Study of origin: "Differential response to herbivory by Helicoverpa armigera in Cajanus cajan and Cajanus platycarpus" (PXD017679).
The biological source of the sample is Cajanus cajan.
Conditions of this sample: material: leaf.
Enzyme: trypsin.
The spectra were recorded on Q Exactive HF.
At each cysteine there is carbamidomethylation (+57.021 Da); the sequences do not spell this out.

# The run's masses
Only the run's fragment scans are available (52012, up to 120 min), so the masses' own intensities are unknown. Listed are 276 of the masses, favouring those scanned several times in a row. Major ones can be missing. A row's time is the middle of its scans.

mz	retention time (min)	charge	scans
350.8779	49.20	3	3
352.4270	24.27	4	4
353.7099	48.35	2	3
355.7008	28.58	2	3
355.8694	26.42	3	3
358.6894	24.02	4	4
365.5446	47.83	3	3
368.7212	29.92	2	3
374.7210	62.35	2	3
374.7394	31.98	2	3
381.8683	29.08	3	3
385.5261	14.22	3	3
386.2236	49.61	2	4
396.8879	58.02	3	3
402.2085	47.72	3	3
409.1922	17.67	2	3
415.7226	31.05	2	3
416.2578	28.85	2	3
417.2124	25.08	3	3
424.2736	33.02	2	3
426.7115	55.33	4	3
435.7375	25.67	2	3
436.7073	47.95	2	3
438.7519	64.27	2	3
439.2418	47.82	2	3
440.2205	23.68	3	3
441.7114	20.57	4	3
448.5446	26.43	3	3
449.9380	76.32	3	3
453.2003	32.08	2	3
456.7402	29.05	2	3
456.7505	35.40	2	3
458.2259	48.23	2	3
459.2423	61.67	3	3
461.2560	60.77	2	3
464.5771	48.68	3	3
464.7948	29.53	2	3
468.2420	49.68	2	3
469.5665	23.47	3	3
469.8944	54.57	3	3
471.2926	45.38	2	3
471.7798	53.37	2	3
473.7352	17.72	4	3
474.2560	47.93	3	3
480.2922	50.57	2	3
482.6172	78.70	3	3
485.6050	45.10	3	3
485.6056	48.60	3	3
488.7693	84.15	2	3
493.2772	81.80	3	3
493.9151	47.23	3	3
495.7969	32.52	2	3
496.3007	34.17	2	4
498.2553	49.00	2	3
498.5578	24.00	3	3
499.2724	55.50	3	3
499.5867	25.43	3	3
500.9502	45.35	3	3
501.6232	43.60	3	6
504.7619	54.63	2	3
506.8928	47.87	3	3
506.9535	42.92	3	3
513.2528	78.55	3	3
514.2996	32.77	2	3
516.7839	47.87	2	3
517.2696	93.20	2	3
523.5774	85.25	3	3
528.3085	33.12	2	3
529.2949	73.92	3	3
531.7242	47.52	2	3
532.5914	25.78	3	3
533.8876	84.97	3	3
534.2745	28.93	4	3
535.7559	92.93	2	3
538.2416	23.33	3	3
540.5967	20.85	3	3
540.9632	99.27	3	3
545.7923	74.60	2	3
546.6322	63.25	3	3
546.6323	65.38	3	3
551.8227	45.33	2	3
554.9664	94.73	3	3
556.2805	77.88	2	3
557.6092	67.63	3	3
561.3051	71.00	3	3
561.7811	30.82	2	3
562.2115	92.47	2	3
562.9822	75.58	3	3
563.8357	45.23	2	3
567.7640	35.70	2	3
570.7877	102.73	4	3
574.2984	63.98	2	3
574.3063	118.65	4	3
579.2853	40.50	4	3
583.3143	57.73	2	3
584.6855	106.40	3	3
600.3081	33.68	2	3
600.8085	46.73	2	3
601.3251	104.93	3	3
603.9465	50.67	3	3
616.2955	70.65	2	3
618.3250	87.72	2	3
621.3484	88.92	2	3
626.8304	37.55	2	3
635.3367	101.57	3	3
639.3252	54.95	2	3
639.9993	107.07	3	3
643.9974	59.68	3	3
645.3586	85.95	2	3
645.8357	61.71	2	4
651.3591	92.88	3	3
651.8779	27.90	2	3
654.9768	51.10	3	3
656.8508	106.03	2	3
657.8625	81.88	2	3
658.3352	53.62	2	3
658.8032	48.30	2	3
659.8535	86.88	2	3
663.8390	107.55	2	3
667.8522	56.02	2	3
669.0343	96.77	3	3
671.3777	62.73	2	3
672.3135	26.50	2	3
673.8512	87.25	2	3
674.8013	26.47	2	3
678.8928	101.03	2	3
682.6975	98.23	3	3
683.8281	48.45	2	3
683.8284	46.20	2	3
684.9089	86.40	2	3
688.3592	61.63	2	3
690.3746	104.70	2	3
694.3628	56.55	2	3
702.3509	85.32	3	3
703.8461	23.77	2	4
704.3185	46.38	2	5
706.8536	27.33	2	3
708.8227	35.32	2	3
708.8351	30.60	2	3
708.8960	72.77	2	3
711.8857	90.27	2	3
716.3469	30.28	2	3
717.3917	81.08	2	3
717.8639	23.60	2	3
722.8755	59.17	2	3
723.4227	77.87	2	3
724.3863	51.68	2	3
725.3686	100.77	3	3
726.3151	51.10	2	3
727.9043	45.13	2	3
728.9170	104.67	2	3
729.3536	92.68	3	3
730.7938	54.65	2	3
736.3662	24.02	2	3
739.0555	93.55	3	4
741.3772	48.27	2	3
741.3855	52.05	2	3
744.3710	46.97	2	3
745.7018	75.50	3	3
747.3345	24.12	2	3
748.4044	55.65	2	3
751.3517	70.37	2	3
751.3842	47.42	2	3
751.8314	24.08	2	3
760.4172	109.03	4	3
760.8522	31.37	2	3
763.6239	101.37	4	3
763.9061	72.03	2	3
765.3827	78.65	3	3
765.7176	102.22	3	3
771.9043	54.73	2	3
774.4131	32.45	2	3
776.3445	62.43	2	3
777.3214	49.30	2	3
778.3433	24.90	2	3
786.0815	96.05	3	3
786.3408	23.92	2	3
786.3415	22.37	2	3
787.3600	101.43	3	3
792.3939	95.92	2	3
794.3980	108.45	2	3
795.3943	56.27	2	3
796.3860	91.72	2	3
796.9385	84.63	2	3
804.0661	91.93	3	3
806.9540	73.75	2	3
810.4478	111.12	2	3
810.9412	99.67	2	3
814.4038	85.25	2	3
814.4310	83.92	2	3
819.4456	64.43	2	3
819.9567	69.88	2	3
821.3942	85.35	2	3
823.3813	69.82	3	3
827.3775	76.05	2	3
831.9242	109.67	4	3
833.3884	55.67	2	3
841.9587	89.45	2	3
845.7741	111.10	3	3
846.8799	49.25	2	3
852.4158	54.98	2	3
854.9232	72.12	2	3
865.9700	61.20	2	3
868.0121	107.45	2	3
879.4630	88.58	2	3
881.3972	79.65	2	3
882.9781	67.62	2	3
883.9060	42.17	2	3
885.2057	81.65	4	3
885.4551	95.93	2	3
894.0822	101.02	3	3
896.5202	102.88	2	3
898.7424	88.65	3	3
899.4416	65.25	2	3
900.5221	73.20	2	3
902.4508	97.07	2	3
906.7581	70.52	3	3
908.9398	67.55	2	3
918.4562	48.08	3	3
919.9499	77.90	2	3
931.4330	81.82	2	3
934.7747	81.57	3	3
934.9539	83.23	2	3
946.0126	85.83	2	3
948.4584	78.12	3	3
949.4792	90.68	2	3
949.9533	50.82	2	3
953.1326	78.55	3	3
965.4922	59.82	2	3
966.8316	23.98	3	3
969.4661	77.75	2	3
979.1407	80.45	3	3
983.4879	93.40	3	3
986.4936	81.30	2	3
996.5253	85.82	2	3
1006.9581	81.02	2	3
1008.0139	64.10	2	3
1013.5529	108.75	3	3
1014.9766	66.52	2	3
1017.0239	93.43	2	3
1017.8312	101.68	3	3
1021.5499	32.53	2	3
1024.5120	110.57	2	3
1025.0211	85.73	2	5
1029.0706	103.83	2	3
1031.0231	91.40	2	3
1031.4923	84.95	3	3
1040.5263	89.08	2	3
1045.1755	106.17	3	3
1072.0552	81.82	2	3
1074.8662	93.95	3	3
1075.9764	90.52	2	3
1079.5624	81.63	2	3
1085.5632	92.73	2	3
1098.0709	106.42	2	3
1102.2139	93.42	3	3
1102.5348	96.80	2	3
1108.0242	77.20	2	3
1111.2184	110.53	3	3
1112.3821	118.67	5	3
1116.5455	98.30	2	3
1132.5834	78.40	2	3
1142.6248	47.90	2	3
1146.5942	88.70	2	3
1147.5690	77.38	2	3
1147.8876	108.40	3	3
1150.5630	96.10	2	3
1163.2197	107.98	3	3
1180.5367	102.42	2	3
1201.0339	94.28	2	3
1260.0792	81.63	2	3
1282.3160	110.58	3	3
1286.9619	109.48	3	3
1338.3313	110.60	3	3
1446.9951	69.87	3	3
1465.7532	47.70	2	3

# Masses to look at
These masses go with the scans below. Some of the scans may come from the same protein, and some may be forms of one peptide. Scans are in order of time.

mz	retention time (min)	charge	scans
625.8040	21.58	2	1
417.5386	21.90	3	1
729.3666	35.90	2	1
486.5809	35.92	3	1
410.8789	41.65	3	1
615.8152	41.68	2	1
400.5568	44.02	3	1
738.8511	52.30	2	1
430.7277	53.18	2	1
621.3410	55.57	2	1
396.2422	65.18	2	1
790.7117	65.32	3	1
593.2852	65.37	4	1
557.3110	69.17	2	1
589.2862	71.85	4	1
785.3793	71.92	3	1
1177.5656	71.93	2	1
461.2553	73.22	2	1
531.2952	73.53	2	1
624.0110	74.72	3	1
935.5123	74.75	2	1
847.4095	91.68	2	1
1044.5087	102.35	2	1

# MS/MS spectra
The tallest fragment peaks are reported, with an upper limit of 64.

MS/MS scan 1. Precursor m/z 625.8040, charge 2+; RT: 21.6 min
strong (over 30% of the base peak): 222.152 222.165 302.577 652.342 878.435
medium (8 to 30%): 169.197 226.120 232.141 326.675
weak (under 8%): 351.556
Fragment annotation: 232.141 y(2); 326.675 y(6)++; 652.342 y(6); 878.435 y(8)
Peptide: EDKPEPPPEGR
How sure: 90%
From: L-ascorbate peroxidase (KK1_022085, A0A151TN35)

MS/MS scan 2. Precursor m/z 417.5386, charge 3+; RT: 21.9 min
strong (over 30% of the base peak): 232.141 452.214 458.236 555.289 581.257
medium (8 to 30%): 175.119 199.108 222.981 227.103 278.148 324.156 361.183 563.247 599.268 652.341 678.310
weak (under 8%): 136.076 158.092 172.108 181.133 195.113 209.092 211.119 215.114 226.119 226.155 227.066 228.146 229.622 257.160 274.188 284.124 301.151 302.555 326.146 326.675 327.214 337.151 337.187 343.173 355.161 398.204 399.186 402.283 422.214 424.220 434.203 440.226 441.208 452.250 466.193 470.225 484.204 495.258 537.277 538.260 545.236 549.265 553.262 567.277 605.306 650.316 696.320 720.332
The same neutral mass as scan 1, in a different charge state and at about the same time. Shared peaks include that scan's y(2), y(6) and y(6)++.
Fragment annotation: 158.092 y(1)-NH3; 175.119 y(1); 195.113 internal-PP; 215.114 y(2)-NH3; 226.155 internal-KP; 227.066 b(2)-H2O; 227.103 b(4)-NH3++; 229.622 y(4)++; 232.141 y(2); 278.148 y(5)++; 284.124 internal-PEG; 324.156 internal-PEP; 326.675 y(6)++; 343.173 y(3)-H2O; 355.161 b(3)-H2O; 361.183 y(3); 440.226 y(4)-H2O; 441.208 y(4)-NH3; 452.214 b(4)-H2O; 452.250 internal-KPEP; 458.236 y(4); 470.225 b(4); 495.258 y(9)-NH3++; 537.277 y(5)-H2O; 538.260 y(5)-NH3; 555.289 y(5); 581.257 b(5)-H2O; 599.268 b(5); 652.341 y(6); 678.310 b(6)-H2O; 696.320 b(6)
Peptide: EDKPEPPPEGR
How sure: 99%
From: L-ascorbate peroxidase (KK1_022085, A0A151TN35)

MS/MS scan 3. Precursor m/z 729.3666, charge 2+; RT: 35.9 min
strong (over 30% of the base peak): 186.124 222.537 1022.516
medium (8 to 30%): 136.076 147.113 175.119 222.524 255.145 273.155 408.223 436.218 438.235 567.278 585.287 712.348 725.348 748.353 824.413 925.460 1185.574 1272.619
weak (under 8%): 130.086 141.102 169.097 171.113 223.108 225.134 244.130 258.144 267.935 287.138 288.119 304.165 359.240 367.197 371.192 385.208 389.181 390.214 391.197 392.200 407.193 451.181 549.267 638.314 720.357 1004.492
Fragment annotation: none
Peptide: unidentified

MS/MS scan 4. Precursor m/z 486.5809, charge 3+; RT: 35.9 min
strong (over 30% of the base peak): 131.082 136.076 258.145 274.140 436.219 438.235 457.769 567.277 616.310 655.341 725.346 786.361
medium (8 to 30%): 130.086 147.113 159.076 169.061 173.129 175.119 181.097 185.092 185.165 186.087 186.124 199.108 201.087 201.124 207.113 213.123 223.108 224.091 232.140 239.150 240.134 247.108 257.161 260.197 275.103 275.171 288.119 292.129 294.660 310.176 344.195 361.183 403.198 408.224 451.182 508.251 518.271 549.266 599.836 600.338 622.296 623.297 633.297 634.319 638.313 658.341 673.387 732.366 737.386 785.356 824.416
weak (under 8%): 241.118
Fragment annotation: none
Peptide: unidentified

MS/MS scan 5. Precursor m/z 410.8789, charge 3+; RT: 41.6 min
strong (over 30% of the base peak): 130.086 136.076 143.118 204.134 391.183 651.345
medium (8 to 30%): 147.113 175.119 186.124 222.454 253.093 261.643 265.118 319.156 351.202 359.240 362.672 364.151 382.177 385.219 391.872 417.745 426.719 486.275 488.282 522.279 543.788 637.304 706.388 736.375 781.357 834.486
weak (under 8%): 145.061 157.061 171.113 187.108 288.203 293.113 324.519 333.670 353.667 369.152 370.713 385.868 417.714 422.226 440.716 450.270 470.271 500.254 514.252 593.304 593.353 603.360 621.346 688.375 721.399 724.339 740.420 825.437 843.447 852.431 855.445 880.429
Fragment annotation: 130.086 y(1)-NH3; 145.061 b(2); 147.113 y(1); 186.124 y(2)-H2O; 187.108 y(2)-NH3; 204.134 y(2); 324.519 y(8)+++; 333.670 b(6)++; 351.202 y(3); 382.177 b(7)-H2O++; 385.219 internal-LRD; 391.183 b(7)++; 391.872 y(10)+++; 417.745 y(7)++; 440.716 b(8)++; 450.270 y(4); 486.275 y(8)++; 514.252 b(9)++; 522.279 internal-DHLR; 543.788 y(9)++; 721.399 y(6); 781.357 b(7); 834.486 y(7); 852.431 a(8); 880.429 b(8)
Peptide: GSDHLRDVFGK
How sure: 99%
From: L-ascorbate peroxidase (KK1_022085, A0A151TN35)

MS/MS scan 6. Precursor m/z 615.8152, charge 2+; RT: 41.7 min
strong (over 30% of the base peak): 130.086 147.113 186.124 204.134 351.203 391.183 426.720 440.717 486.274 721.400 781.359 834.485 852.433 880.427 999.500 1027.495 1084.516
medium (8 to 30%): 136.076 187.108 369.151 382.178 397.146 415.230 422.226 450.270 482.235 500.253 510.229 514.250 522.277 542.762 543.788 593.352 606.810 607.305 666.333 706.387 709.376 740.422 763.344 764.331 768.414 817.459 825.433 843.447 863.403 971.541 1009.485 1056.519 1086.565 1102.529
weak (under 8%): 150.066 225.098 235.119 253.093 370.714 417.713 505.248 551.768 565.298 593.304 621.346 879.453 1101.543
Same neutral mass as scan 5, at another charge and at about the same time. The peaks in common include that scan's y(1), y(2), y(3), y(4), y(6), y(7), y(8)++ and y(9)++.
Fragment annotation: 130.086 y(1)-NH3; 147.113 y(1); 186.124 y(2)-H2O; 187.108 y(2)-NH3; 204.134 y(2); 225.098 internal-DH-CO; 253.093 internal-DH; 351.203 y(3); 369.151 a(4); 382.178 b(7)-H2O++; 391.183 b(7)++; 397.146 b(4); 440.717 b(8)++; 450.270 y(4); 482.235 a(5); 486.274 y(8)++; 505.248 b(9)-H2O++; 510.229 b(5); 514.250 b(9)++; 522.277 internal-DHLR; 542.762 b(10)++; 543.788 y(9)++; 565.298 y(5); 606.810 precursor-H2O++; 607.305 precursor-NH3++; 666.333 b(6); 721.400 y(6); 763.344 b(7)-H2O; 764.331 b(7)-NH3; 781.359 b(7); 817.459 y(7)-NH3; 834.485 y(7); 852.433 a(8); 863.403 b(8)-NH3; 880.427 b(8); 971.541 y(8); 999.500 a(9); 1009.485 b(9)-H2O; 1027.495 b(9); 1056.519 a(10); 1084.516 b(10); 1086.565 y(9)
Peptide: GSDHLRDVFGK
How sure: 99%
From: L-ascorbate peroxidase (KK1_022085, A0A151TN35)

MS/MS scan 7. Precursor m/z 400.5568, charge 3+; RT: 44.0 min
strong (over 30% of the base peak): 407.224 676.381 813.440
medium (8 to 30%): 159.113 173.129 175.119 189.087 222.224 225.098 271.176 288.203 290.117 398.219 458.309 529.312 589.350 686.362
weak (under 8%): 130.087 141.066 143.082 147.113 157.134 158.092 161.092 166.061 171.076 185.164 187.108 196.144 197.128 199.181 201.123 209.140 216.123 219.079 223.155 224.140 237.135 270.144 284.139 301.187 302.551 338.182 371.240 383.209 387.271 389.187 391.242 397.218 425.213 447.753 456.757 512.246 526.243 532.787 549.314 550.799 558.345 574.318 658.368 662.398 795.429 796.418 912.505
Fragment annotation: 158.092 y(1)-NH3; 159.113 a(2); 161.092 internal-ST-CO; 171.076 internal-ST-H2O; 173.129 internal-TV-CO; 175.119 y(1); 187.108 b(2); 189.087 internal-ST; 201.123 internal-TV; 209.140 internal-VH-CO; 219.079 internal-SM; 225.098 internal-HS; 237.135 internal-VH; 270.144 b(3)-H2O; 271.176 y(2)-NH3; 288.203 y(2); 290.117 internal-SMA; 338.182 internal-TVH; 387.271 y(3); 389.187 internal-SMAV; 398.219 y(7)-H2O++; 407.224 y(7)++; 425.213 internal-STVH; 447.753 y(8)-H2O++; 456.757 y(8)++; 458.309 y(4); 550.799 y(10)++; 589.350 y(5); 658.368 y(6)-H2O; 676.381 y(6); 795.429 y(7)-H2O; 796.418 y(7)-NH3; 813.440 y(7); 912.505 y(8)
Peptide: VSTVHSMAVLR
How sure: 99%
From: glucan endo-1,3-beta-D-glucosidase (KK1_008867, A0A151TRJ5)

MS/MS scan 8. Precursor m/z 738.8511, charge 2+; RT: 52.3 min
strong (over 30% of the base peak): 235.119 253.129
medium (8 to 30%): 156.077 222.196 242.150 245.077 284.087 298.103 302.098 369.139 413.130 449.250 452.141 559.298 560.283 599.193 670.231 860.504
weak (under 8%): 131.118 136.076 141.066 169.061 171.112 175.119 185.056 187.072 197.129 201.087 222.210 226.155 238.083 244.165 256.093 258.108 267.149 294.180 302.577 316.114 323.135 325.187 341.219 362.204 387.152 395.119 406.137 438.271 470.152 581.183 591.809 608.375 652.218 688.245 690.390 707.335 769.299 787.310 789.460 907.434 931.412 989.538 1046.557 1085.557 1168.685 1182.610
Fragment annotation: 156.077 y(1); 169.061 b(2)-H2O; 171.112 internal-AV; 187.072 b(2); 197.129 internal-PV; 201.087 internal-EA; 235.119 y(2)-H2O; 242.150 internal-IQ; 245.077 internal-DE; 253.129 y(2); 258.108 internal-GEA; 284.087 b(3)-H2O; 294.180 internal-PVP; 298.103 internal-EGE-H2O; 302.098 b(3); 316.114 internal-EGE; 325.187 internal-QPV; 341.219 internal-VIQ; 387.152 internal-EGEA; 413.130 b(4)-H2O; 438.271 internal-VIQP; 449.250 y(4); 470.152 b(5)-H2O; 560.283 y(5)-NH3; 599.193 b(6)-H2O; 670.231 b(7)-H2O; 688.245 b(7); 690.390 y(6); 769.299 b(8)-H2O; 787.310 b(8); 789.460 y(7); 860.504 y(8); 989.538 y(9); 1046.557 y(10)
Peptide: EGDEGEAVIQPVPH
How sure: 99%
From: UspA domain-containing protein (KK1_034352, A0A151RNS5)

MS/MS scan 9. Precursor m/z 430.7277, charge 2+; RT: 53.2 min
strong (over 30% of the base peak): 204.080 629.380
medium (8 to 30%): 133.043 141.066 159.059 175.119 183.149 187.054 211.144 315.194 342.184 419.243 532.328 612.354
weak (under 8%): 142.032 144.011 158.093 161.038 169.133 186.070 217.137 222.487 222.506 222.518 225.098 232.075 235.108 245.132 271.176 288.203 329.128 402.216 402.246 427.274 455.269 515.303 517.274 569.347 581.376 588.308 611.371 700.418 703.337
Fragment annotation: 133.043 a(1); 158.093 y(1)-NH3; 175.119 y(1); 183.149 internal-PL-CO; 204.080 a(2); 211.144 internal-PL; 217.137 internal-LM-CO; 232.075 b(2); 245.132 internal-LM; 271.176 y(2)-NH3; 288.203 y(2); 315.194 y(5)++; 329.128 b(3); 342.184 internal-PLM; 402.216 y(3)-NH3; 419.243 y(3); 455.269 internal-PLML; 515.303 y(4)-NH3; 532.328 y(4); 612.354 y(5)-NH3; 629.380 y(5); 700.418 y(6)
Peptide: CAPLMLR
How sure: 99%
From: L-ascorbate peroxidase (KK1_022085, A0A151TN35)

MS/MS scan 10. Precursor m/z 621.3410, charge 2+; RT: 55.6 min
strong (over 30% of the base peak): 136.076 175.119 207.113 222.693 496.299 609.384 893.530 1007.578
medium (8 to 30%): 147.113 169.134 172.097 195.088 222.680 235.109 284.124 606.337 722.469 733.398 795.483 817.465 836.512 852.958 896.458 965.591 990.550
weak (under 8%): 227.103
Fragment annotation: 136.076 immonium Y; 175.119 y(1); 207.113 a(2); 235.109 b(2); 496.299 y(4); 609.384 y(5); 722.469 y(6); 836.512 y(7); 893.530 y(8); 990.550 y(9)-NH3; 1007.578 y(9)
Peptide: AYNGNLIAHLR
How sure: 99%
From: glucan endo-1,3-beta-D-glucosidase (KK1_008867, A0A151TRJ5)

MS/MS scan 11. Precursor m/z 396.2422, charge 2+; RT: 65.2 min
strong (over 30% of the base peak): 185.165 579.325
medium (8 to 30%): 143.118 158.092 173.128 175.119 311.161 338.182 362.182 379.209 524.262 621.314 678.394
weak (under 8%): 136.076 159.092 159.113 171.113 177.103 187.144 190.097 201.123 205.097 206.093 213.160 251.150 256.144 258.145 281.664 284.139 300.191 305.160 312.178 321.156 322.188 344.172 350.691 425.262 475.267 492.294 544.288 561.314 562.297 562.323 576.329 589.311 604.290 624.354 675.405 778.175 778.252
Fragment annotation: 143.118 internal-LG-CO; 158.092 y(1)-NH3; 171.113 internal-LG; 173.128 internal-SL-CO; 175.119 y(1); 177.103 internal-GF-CO; 185.165 a(2); 201.123 internal-SL; 205.097 internal-GF; 213.160 b(2); 258.145 internal-SLG; 300.191 b(3); 305.160 y(2)-NH3; 322.188 y(2); 362.182 y(3)-NH3; 379.209 y(3); 475.267 y(4)-NH3; 492.294 y(4); 561.314 y(5)-H2O; 562.297 y(5)-NH3; 579.325 y(5); 678.394 y(6)
Peptide: LVSLGFR
How sure: 99%
From: CAF17 C-terminal domain-containing protein (KK1_021479, A0A151UD15)

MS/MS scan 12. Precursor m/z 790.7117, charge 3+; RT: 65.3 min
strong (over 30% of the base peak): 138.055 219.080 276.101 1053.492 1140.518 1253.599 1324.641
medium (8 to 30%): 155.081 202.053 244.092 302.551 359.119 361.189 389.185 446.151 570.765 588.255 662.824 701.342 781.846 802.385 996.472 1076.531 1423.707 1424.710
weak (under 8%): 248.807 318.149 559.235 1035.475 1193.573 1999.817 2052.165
Fragment annotation: 155.081 b(2)-CH4SO; 219.080 b(2); 244.092 internal-DQ; 276.101 b(3); 318.149 internal-M[+15.9949]GL; 359.119 internal-DQD; 361.189 a(4); 389.185 b(4); 446.151 internal-SDQD; 570.765 y(11)++; 588.255 y(5); 662.824 y(13)++; 701.342 y(6); 802.385 y(7); 996.472 y(9); 1035.475 y(10)-H2O; 1053.492 y(10); 1076.531 y(21)++; 1140.518 y(11); 1253.599 y(12); 1324.641 y(13); 1423.707 y(14); 1424.710 y(14) M+1
Peptide: AM[+15.9949]GLSDQDIVALSGGHTLGSCHK
How sure: 99%
From: L-ascorbate peroxidase (KK1_022085, A0A151TN35)

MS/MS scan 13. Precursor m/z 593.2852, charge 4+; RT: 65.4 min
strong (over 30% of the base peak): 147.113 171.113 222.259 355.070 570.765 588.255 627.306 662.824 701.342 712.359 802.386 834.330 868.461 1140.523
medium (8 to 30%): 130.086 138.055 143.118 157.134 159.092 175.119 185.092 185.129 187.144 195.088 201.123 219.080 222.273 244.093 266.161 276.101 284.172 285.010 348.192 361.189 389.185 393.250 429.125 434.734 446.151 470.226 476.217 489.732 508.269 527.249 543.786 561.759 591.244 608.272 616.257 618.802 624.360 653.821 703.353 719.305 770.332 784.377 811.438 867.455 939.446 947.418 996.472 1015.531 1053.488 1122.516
Same neutral mass as scan 12, at another charge and at about the same time. Recurring here: that scan's y(5), y(6), y(7), y(9), y(10), y(11), y(11)++ and y(13)++.
Fragment annotation: 130.086 y(1)-NH3; 143.118 internal-GL-CO; 147.113 y(1); 157.134 internal-AL-CO; 171.113 internal-GL; 185.129 internal-AL; 195.088 internal-GH; 201.123 internal-LS; 219.080 b(2); 244.093 internal-DQ; 266.161 y(2)-H2O; 276.101 b(3); 284.172 y(2); 361.189 a(4); 389.185 b(4); 446.151 internal-SDQD; 470.226 y(8)++; 476.217 b(5); 489.732 y(9)-H2O++; 527.249 y(10)++; 561.759 y(11)-H2O++; 570.765 y(11)++; 588.255 y(5); 591.244 b(6); 627.306 y(12)++; 653.821 y(13)-H2O++; 662.824 y(13)++; 701.342 y(6); 703.353 y(14)-H2O++; 712.359 y(14)++; 719.305 b(7); 770.332 b(8)-CH4SO; 784.377 y(7)-H2O; 802.386 y(7); 834.330 b(8); 939.446 y(8); 947.418 b(9); 996.472 y(9); 1053.488 y(10); 1122.516 y(11)-H2O; 1140.523 y(11)
Peptide: AM[+15.9949]GLSDQDIVALSGGHTLGSCHK
How sure: 99%
From: L-ascorbate peroxidase (KK1_022085, A0A151TN35)

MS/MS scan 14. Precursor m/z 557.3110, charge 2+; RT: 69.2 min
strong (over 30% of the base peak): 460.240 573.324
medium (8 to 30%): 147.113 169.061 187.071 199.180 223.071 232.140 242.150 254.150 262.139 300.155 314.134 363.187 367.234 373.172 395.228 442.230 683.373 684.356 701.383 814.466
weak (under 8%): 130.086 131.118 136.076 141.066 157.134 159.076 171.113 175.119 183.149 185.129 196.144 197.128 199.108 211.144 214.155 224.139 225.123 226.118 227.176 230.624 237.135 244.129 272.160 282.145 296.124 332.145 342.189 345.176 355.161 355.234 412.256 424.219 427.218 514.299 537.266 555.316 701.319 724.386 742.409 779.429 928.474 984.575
Fragment annotation: 130.086 y(1)-NH3; 147.113 y(1); 159.076 a(2); 169.061 b(2)-H2O; 171.113 internal-GL; 183.149 internal-LP-CO; 187.071 b(2); 199.108 internal-PT; 199.180 internal-LI-CO; 211.144 internal-LP; 214.155 internal-IQ-CO; 227.176 internal-LI; 242.150 internal-IQ; 244.129 y(2)-H2O; 262.139 y(2); 272.160 a(3); 282.145 b(3)-H2O; 296.124 internal-PTD-H2O; 300.155 b(3); 314.134 internal-PTD; 342.189 y(6)-H2O++; 345.176 y(3)-H2O; 355.234 internal-LIQ; 363.187 y(3); 395.228 b(4)-H2O; 412.256 internal-GLIQ; 427.218 internal-LPTD; 442.230 y(4)-H2O; 460.240 y(4); 555.316 y(5)-H2O; 573.324 y(5); 683.373 y(6)-H2O; 684.356 y(6)-NH3; 701.383 y(6); 814.466 y(7); 984.575 y(9)
Peptide: EGLIQLPTDK
How sure: 99%
From: L-ascorbate peroxidase (KK1_022085, A0A151TN35)

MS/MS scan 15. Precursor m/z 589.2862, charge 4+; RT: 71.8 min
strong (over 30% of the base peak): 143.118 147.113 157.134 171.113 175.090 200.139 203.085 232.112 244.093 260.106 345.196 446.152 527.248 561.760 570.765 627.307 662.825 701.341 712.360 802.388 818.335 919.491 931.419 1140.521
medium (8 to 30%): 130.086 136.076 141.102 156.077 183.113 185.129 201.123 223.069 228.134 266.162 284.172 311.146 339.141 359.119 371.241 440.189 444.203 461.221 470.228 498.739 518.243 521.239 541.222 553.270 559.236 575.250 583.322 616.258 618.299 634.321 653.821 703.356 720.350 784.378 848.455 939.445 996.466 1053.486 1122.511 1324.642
Against scan 13, this peptide measures about 16.00 Da lighter. Shared peaks include that scan's y(9), y(10), y(10)++, y(11), y(11)++, y(12)++, y(13)++ and y(14)++. Shifted by that mass: scan 13's b(2) to 203.085, b(3) to 260.106, b(6) to 575.250, b(8) to 818.335, b(9) to 931.419.
Fragment annotation: 130.086 y(1)-NH3; 143.118 internal-GL-CO; 147.113 y(1); 157.134 internal-AL-CO; 171.113 internal-GL; 175.090 a(2); 183.113 internal-LS-H2O; 185.129 internal-AL; 201.123 internal-LS; 203.085 b(2); 232.112 a(3); 244.093 internal-DQ; 260.106 b(3); 266.162 y(2)-H2O; 284.172 y(2); 339.141 internal-SGGH; 359.119 internal-DQD; 444.203 y(3); 446.152 internal-SDQD; 461.221 y(8)-H2O++; 470.228 y(8)++; 498.739 y(9)++; 518.243 y(10)-H2O++; 527.248 y(10)++; 561.760 y(11)-H2O++; 570.765 y(11)++; 575.250 b(6); 618.299 y(12)-H2O++; 627.307 y(12)++; 653.821 y(13)-H2O++; 662.825 y(13)++; 701.341 y(6); 703.356 y(14)-H2O++; 712.360 y(14)++; 784.378 y(7)-H2O; 802.388 y(7); 818.335 b(8); 931.419 b(9); 939.445 y(8); 996.466 y(9); 1053.486 y(10); 1122.511 y(11)-H2O; 1140.521 y(11); 1324.642 y(13)
Peptide: AMGLSDQDIVALSGGHTLGSCHK
How sure: 99%
From: L-ascorbate peroxidase (KK1_022085, A0A151TN35)
Apparently also in the isolation window: CVATLLNEMK, 2+, precursor 589.80. Ions: 521.239 y(4); 634.321 y(5); 848.455 y(7); 919.491 y(8)

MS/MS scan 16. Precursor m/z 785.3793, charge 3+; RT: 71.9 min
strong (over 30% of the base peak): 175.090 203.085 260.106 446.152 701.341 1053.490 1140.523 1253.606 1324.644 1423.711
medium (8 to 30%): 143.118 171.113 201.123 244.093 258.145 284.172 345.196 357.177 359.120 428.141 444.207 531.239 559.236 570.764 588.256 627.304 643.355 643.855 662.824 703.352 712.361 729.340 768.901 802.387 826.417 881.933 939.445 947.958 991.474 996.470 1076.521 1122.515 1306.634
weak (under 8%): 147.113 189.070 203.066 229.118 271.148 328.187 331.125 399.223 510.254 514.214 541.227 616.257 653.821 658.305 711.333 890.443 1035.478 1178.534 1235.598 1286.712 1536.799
The same neutral mass as scan 15, in a different charge state and at about the same time. Recurring here: that scan's y(9), y(10), y(11), y(11)++, y(12)++, y(13), y(13)++ and y(14)++.
Fragment annotation: 143.118 internal-GL-CO; 147.113 y(1); 171.113 internal-GL; 175.090 a(2); 189.070 internal-MG; 201.123 internal-LS; 203.066 internal-SD; 203.085 b(2); 229.118 internal-DI; 244.093 internal-DQ; 258.145 internal-GLS; 260.106 b(3); 284.172 y(2); 328.187 internal-DIV; 331.125 internal-SDQ; 357.177 internal-QDI; 359.120 internal-DQD; 399.223 internal-DIVA; 444.207 y(3); 446.152 internal-SDQD; 531.239 y(4); 570.764 y(11)++; 588.256 y(5); 627.304 y(12)++; 653.821 y(13)-H2O++; 662.824 y(13)++; 701.341 y(6); 703.352 y(14)-H2O++; 712.361 y(14)++; 768.901 y(15)++; 802.387 y(7); 826.417 y(16)++; 881.933 y(17)-NH3++; 890.443 y(17)++; 939.445 y(8); 947.958 y(18)++; 991.474 y(19)++; 996.470 y(9); 1035.478 y(10)-H2O; 1053.490 y(10); 1076.521 y(21)++; 1122.515 y(11)-H2O; 1140.523 y(11); 1235.598 y(12)-H2O; 1253.606 y(12); 1306.634 y(13)-H2O; 1324.644 y(13); 1423.711 y(14); 1536.799 y(15)
Peptide: AMGLSDQDIVALSGGHTLGSCHK
How sure: 99%
From: L-ascorbate peroxidase (KK1_022085, A0A151TN35)

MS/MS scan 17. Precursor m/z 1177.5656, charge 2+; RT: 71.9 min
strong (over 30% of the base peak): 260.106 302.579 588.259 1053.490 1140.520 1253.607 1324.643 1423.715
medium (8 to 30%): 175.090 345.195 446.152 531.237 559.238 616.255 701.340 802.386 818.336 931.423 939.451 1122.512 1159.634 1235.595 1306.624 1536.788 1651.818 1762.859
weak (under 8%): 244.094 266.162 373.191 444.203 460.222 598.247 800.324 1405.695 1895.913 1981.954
The same neutral mass as scan 16, at another charge and at about the same time. The peaks in common include that scan's y(7), y(8), y(10), y(11), y(12), y(13), y(14) and y(15).
Fragment annotation: 175.090 a(2); 244.094 internal-DQ; 260.106 b(3); 266.162 y(2)-H2O; 345.195 a(4); 373.191 b(4); 444.203 y(3); 446.152 internal-SDQD; 460.222 b(5); 531.237 y(4); 588.259 y(5); 701.340 y(6); 800.324 b(8)-H2O; 802.386 y(7); 818.336 b(8); 931.423 b(9); 939.451 y(8); 1053.490 y(10); 1122.512 y(11)-H2O; 1140.520 y(11); 1235.595 y(12)-H2O; 1253.607 y(12); 1306.624 y(13)-H2O; 1324.643 y(13); 1405.695 y(14)-H2O; 1423.715 y(14); 1536.788 y(15); 1651.818 y(16); 1762.859 y(17)-NH3; 1981.954 y(19)
Peptide: AMGLSDQDIVALSGGHTLGSCHK
How sure: 99%
From: L-ascorbate peroxidase (KK1_022085, A0A151TN35)

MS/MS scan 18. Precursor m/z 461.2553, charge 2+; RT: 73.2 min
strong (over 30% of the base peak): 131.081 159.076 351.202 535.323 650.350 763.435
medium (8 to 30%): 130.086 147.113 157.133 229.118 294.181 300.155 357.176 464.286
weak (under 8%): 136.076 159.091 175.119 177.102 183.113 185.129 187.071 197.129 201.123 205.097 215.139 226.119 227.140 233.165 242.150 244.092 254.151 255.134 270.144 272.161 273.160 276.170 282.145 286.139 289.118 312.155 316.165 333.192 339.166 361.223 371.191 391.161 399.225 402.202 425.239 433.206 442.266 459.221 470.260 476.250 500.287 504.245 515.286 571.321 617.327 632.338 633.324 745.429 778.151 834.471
Fragment annotation: 130.086 y(1)-NH3; 131.081 a(2); 147.113 y(1); 157.133 internal-AL-CO; 159.076 b(2); 177.102 internal-GF-CO; 185.129 internal-AL; 187.071 internal-DA; 201.123 internal-LD-CO; 205.097 internal-GF; 229.118 internal-LD; 242.150 internal-ALG; 254.151 b(3)-H2O; 272.161 b(3); 276.170 y(2)-H2O; 294.181 y(2); 300.155 internal-ALD; 333.192 y(3)-H2O; 351.202 y(3); 357.176 internal-DALG; 371.191 internal-ALDA; 464.286 y(4); 535.323 y(5); 632.338 y(6)-H2O; 633.324 y(6)-NH3; 650.350 y(6); 745.429 y(7)-H2O; 763.435 y(7); 834.471 y(8)
Peptide: SALDALGFK
How sure: 99%
From: glucan endo-1,3-beta-D-glucosidase (KK1_008867, A0A151TRJ5)

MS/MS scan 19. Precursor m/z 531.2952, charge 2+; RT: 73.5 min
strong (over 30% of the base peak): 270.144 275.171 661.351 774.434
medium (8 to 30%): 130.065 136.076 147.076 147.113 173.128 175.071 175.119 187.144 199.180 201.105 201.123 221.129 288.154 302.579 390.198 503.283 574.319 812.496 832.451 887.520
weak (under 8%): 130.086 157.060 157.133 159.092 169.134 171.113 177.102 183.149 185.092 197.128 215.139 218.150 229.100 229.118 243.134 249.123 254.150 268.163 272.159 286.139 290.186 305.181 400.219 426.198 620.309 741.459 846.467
Fragment annotation: none
Peptide: none found

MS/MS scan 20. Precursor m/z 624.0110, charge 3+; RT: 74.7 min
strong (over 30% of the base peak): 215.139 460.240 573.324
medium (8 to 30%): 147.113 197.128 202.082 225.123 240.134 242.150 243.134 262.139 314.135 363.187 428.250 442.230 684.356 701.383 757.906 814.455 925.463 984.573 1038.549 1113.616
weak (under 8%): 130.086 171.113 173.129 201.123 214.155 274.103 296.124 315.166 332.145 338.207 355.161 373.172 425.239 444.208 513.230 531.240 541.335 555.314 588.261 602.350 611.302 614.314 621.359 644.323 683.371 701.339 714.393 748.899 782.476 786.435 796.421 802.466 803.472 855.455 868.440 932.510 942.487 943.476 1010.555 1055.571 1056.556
Relative to scan 14, this peptide measures about 756.40 Da heavier. The peaks in common include scan 14's y(1), y(2), y(3), y(4), y(5), y(6) and y(9). Shifted by that mass: that scan's b(2) to 943.476 (b(9) here), b(3) to 1056.556 (b(10) here).
Fragment annotation: 130.086 y(1)-NH3; 147.113 y(1); 171.113 internal-GL; 173.129 internal-LS-CO; 201.123 internal-LS; 214.155 internal-IQ-CO; 215.139 a(2); 225.123 b(2)-H2O; 242.150 internal-IQ; 243.134 b(2); 262.139 y(2); 274.103 internal-SGE; 296.124 internal-PTD-H2O; 314.135 internal-PTD; 315.166 internal-GEK; 338.207 b(3)-H2O; 363.187 y(3); 425.239 b(4)-H2O; 428.250 internal-KEGL; 442.230 y(4)-H2O; 444.208 internal-GEKE; 460.240 y(4); 555.314 y(5)-H2O; 573.324 y(5); 611.302 b(6)-H2O; 621.359 y(11)++; 683.371 y(6)-H2O; 684.356 y(6)-NH3; 701.383 y(6); 714.393 y(13)++; 748.899 y(14)-H2O++; 757.906 y(14)++; 868.440 b(8)-H2O; 925.463 b(9)-H2O; 943.476 b(9); 984.573 y(9); 1038.549 b(10)-H2O; 1056.556 b(10); 1113.616 y(10)
Peptide: ELLSGEKEGLIQLPTDK
How sure: 99%
From: L-ascorbate peroxidase (KK1_022085, A0A151TN35)

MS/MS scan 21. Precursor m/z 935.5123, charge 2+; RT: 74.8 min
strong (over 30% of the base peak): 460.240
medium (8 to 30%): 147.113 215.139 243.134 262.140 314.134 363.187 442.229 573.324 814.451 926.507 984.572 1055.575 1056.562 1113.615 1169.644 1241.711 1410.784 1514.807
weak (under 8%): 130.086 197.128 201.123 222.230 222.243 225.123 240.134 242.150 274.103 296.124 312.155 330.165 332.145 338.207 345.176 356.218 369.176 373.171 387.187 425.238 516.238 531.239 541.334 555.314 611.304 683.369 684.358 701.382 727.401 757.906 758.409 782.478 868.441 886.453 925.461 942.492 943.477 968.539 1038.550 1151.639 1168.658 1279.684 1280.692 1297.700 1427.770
Same neutral mass as scan 20, at another charge and at about the same time. Shared peaks include scan 20's y(2), y(3), y(4), y(5), y(6), y(9), y(10) and y(14)++.
Fragment annotation: 130.086 y(1)-NH3; 147.113 y(1); 201.123 internal-LS; 215.139 a(2); 225.123 b(2)-H2O; 242.150 internal-IQ; 243.134 b(2); 262.140 y(2); 274.103 internal-SGE; 296.124 internal-PTD-H2O; 314.134 internal-PTD; 338.207 b(3)-H2O; 345.176 y(3)-H2O; 356.218 b(3); 363.187 y(3); 369.176 internal-EKE-H2O; 387.187 internal-EKE; 425.238 b(4)-H2O; 442.229 y(4)-H2O; 460.240 y(4); 555.314 y(5)-H2O; 573.324 y(5); 611.304 b(6)-H2O; 683.369 y(6)-H2O; 684.358 y(6)-NH3; 701.382 y(6); 757.906 y(14)++; 758.409 y(14)++ M+1; 868.441 b(8)-H2O; 886.453 b(8); 925.461 b(9)-H2O; 926.507 precursor-H2O++; 943.477 b(9); 984.572 y(9); 1038.550 b(10)-H2O; 1056.562 b(10); 1113.615 y(10); 1151.639 b(11)-H2O; 1169.644 b(11); 1241.711 y(11); 1279.684 b(12)-H2O; 1280.692 b(12)-H2O M+1; 1297.700 b(12); 1410.784 b(13); 1427.770 y(13); 1514.807 y(14)
Peptide: ELLSGEKEGLIQLPTDK
How sure: 99%
From: L-ascorbate peroxidase (KK1_022085, A0A151TN35)

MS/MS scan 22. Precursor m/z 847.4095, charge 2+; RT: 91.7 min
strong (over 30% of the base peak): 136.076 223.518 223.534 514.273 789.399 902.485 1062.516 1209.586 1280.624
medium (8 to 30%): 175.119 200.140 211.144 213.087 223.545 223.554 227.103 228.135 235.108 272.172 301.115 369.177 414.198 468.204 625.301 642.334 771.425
Fragment annotation: 175.119 y(1); 200.140 internal-NL-CO; 228.135 internal-NL; 301.115 b(3); 414.198 b(4); 468.204 b(5)-NH3; 514.273 y(5); 625.301 y(6)-NH3; 642.334 y(6); 789.399 y(7); 902.485 y(8); 1062.516 y(9); 1209.586 y(10); 1280.624 y(11)
Peptide: ADNLAFCLFQPNAGR
How sure: 99%
From: glucan endo-1,3-beta-D-glucosidase (KK1_008867, A0A151TRJ5)

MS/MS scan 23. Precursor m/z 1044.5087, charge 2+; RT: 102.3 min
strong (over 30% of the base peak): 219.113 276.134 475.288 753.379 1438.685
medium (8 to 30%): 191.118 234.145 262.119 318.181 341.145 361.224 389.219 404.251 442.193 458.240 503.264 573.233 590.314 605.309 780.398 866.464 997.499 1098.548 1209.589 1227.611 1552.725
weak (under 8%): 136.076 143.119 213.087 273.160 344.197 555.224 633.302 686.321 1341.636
Fragment annotation: 136.076 immonium Y; 191.118 a(2); 213.087 internal-PD; 219.113 b(2); 234.145 y(2); 262.119 internal-FN; 276.134 b(3); 318.181 internal-FGL; 341.145 internal-PDQ; 361.224 a(4); 389.219 b(4); 404.251 y(4); 442.193 internal-PDQT; 475.288 y(5); 573.233 internal-PDQTM; 590.314 y(6); 633.302 b(6)-NH3; 686.321 internal-PDQTMI; 753.379 y(7); 866.464 y(8); 997.499 y(9); 1098.548 y(10); 1209.589 y(11)-NH3; 1341.636 y(12); 1438.685 y(13); 1552.725 y(14)
Peptide: AFGLFNPDQTMIYDAGLSK
How sure: 99%
From: glucan endo-1,3-beta-D-glucosidase (KK1_008867, A0A151TRJ5)

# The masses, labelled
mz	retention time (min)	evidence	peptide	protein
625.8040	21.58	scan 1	EDKPEPPPEGR	L-ascorbate peroxidase (A0A151TN35)
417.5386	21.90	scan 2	EDKPEPPPEGR	L-ascorbate peroxidase (A0A151TN35)
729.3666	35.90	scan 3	unknown	-
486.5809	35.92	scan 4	unknown	-
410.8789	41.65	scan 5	GSDHLRDVFGK	L-ascorbate peroxidase (A0A151TN35)
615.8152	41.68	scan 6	GSDHLRDVFGK	L-ascorbate peroxidase (A0A151TN35)
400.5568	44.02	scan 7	VSTVHSMAVLR	glucan endo-1,3-beta-D-glucosidase (A0A151TRJ5)
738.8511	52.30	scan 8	EGDEGEAVIQPVPH	UspA domain-containing protein (A0A151RNS5)
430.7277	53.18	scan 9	CAPLMLR	L-ascorbate peroxidase (A0A151TN35)
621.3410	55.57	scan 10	AYNGNLIAHLR	glucan endo-1,3-beta-D-glucosidase (A0A151TRJ5)
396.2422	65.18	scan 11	LVSLGFR	CAF17 C-terminal domain-containing protein (A0A151UD15)
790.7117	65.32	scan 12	AM[+15.9949]GLSDQDIVALSGGHTLGSCHK	L-ascorbate peroxidase (A0A151TN35)
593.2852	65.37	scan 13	AM[+15.9949]GLSDQDIVALSGGHTLGSCHK	L-ascorbate peroxidase (A0A151TN35)
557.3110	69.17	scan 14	EGLIQLPTDK	L-ascorbate peroxidase (A0A151TN35)
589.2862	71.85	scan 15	AMGLSDQDIVALSGGHTLGSCHK	L-ascorbate peroxidase (A0A151TN35)
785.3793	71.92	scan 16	AMGLSDQDIVALSGGHTLGSCHK	L-ascorbate peroxidase (A0A151TN35)
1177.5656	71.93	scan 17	AMGLSDQDIVALSGGHTLGSCHK	L-ascorbate peroxidase (A0A151TN35)
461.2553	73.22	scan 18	SALDALGFK	glucan endo-1,3-beta-D-glucosidase (A0A151TRJ5)
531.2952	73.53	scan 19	unknown	-
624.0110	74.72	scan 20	ELLSGEKEGLIQLPTDK	L-ascorbate peroxidase (A0A151TN35)
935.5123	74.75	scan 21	ELLSGEKEGLIQLPTDK	L-ascorbate peroxidase (A0A151TN35)
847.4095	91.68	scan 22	ADNLAFCLFQPNAGR	glucan endo-1,3-beta-D-glucosidase (A0A151TRJ5)
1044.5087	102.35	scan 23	AFGLFNPDQTMIYDAGLSK	glucan endo-1,3-beta-D-glucosidase (A0A151TRJ5)

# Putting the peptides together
- Scans 1, 2, 5, 6, 9, 12, 13, 14, 15, 16, 17, 20 and 21: 6 peptides of L-ascorbate peroxidase (KK1_022085, A0A151TN35). These scans cover residues 32-38, 113-123, 130-163 and 186-202 of its 372 residues.
- Scans 7, 10, 18, 22 and 23: 5 peptides of glucan endo-1,3-beta-D-glucosidase (KK1_008867, A0A151TRJ5). These scans cover residues 23-33, 82-96, 118-126, 155-165 and 199-217 of its 370 residues.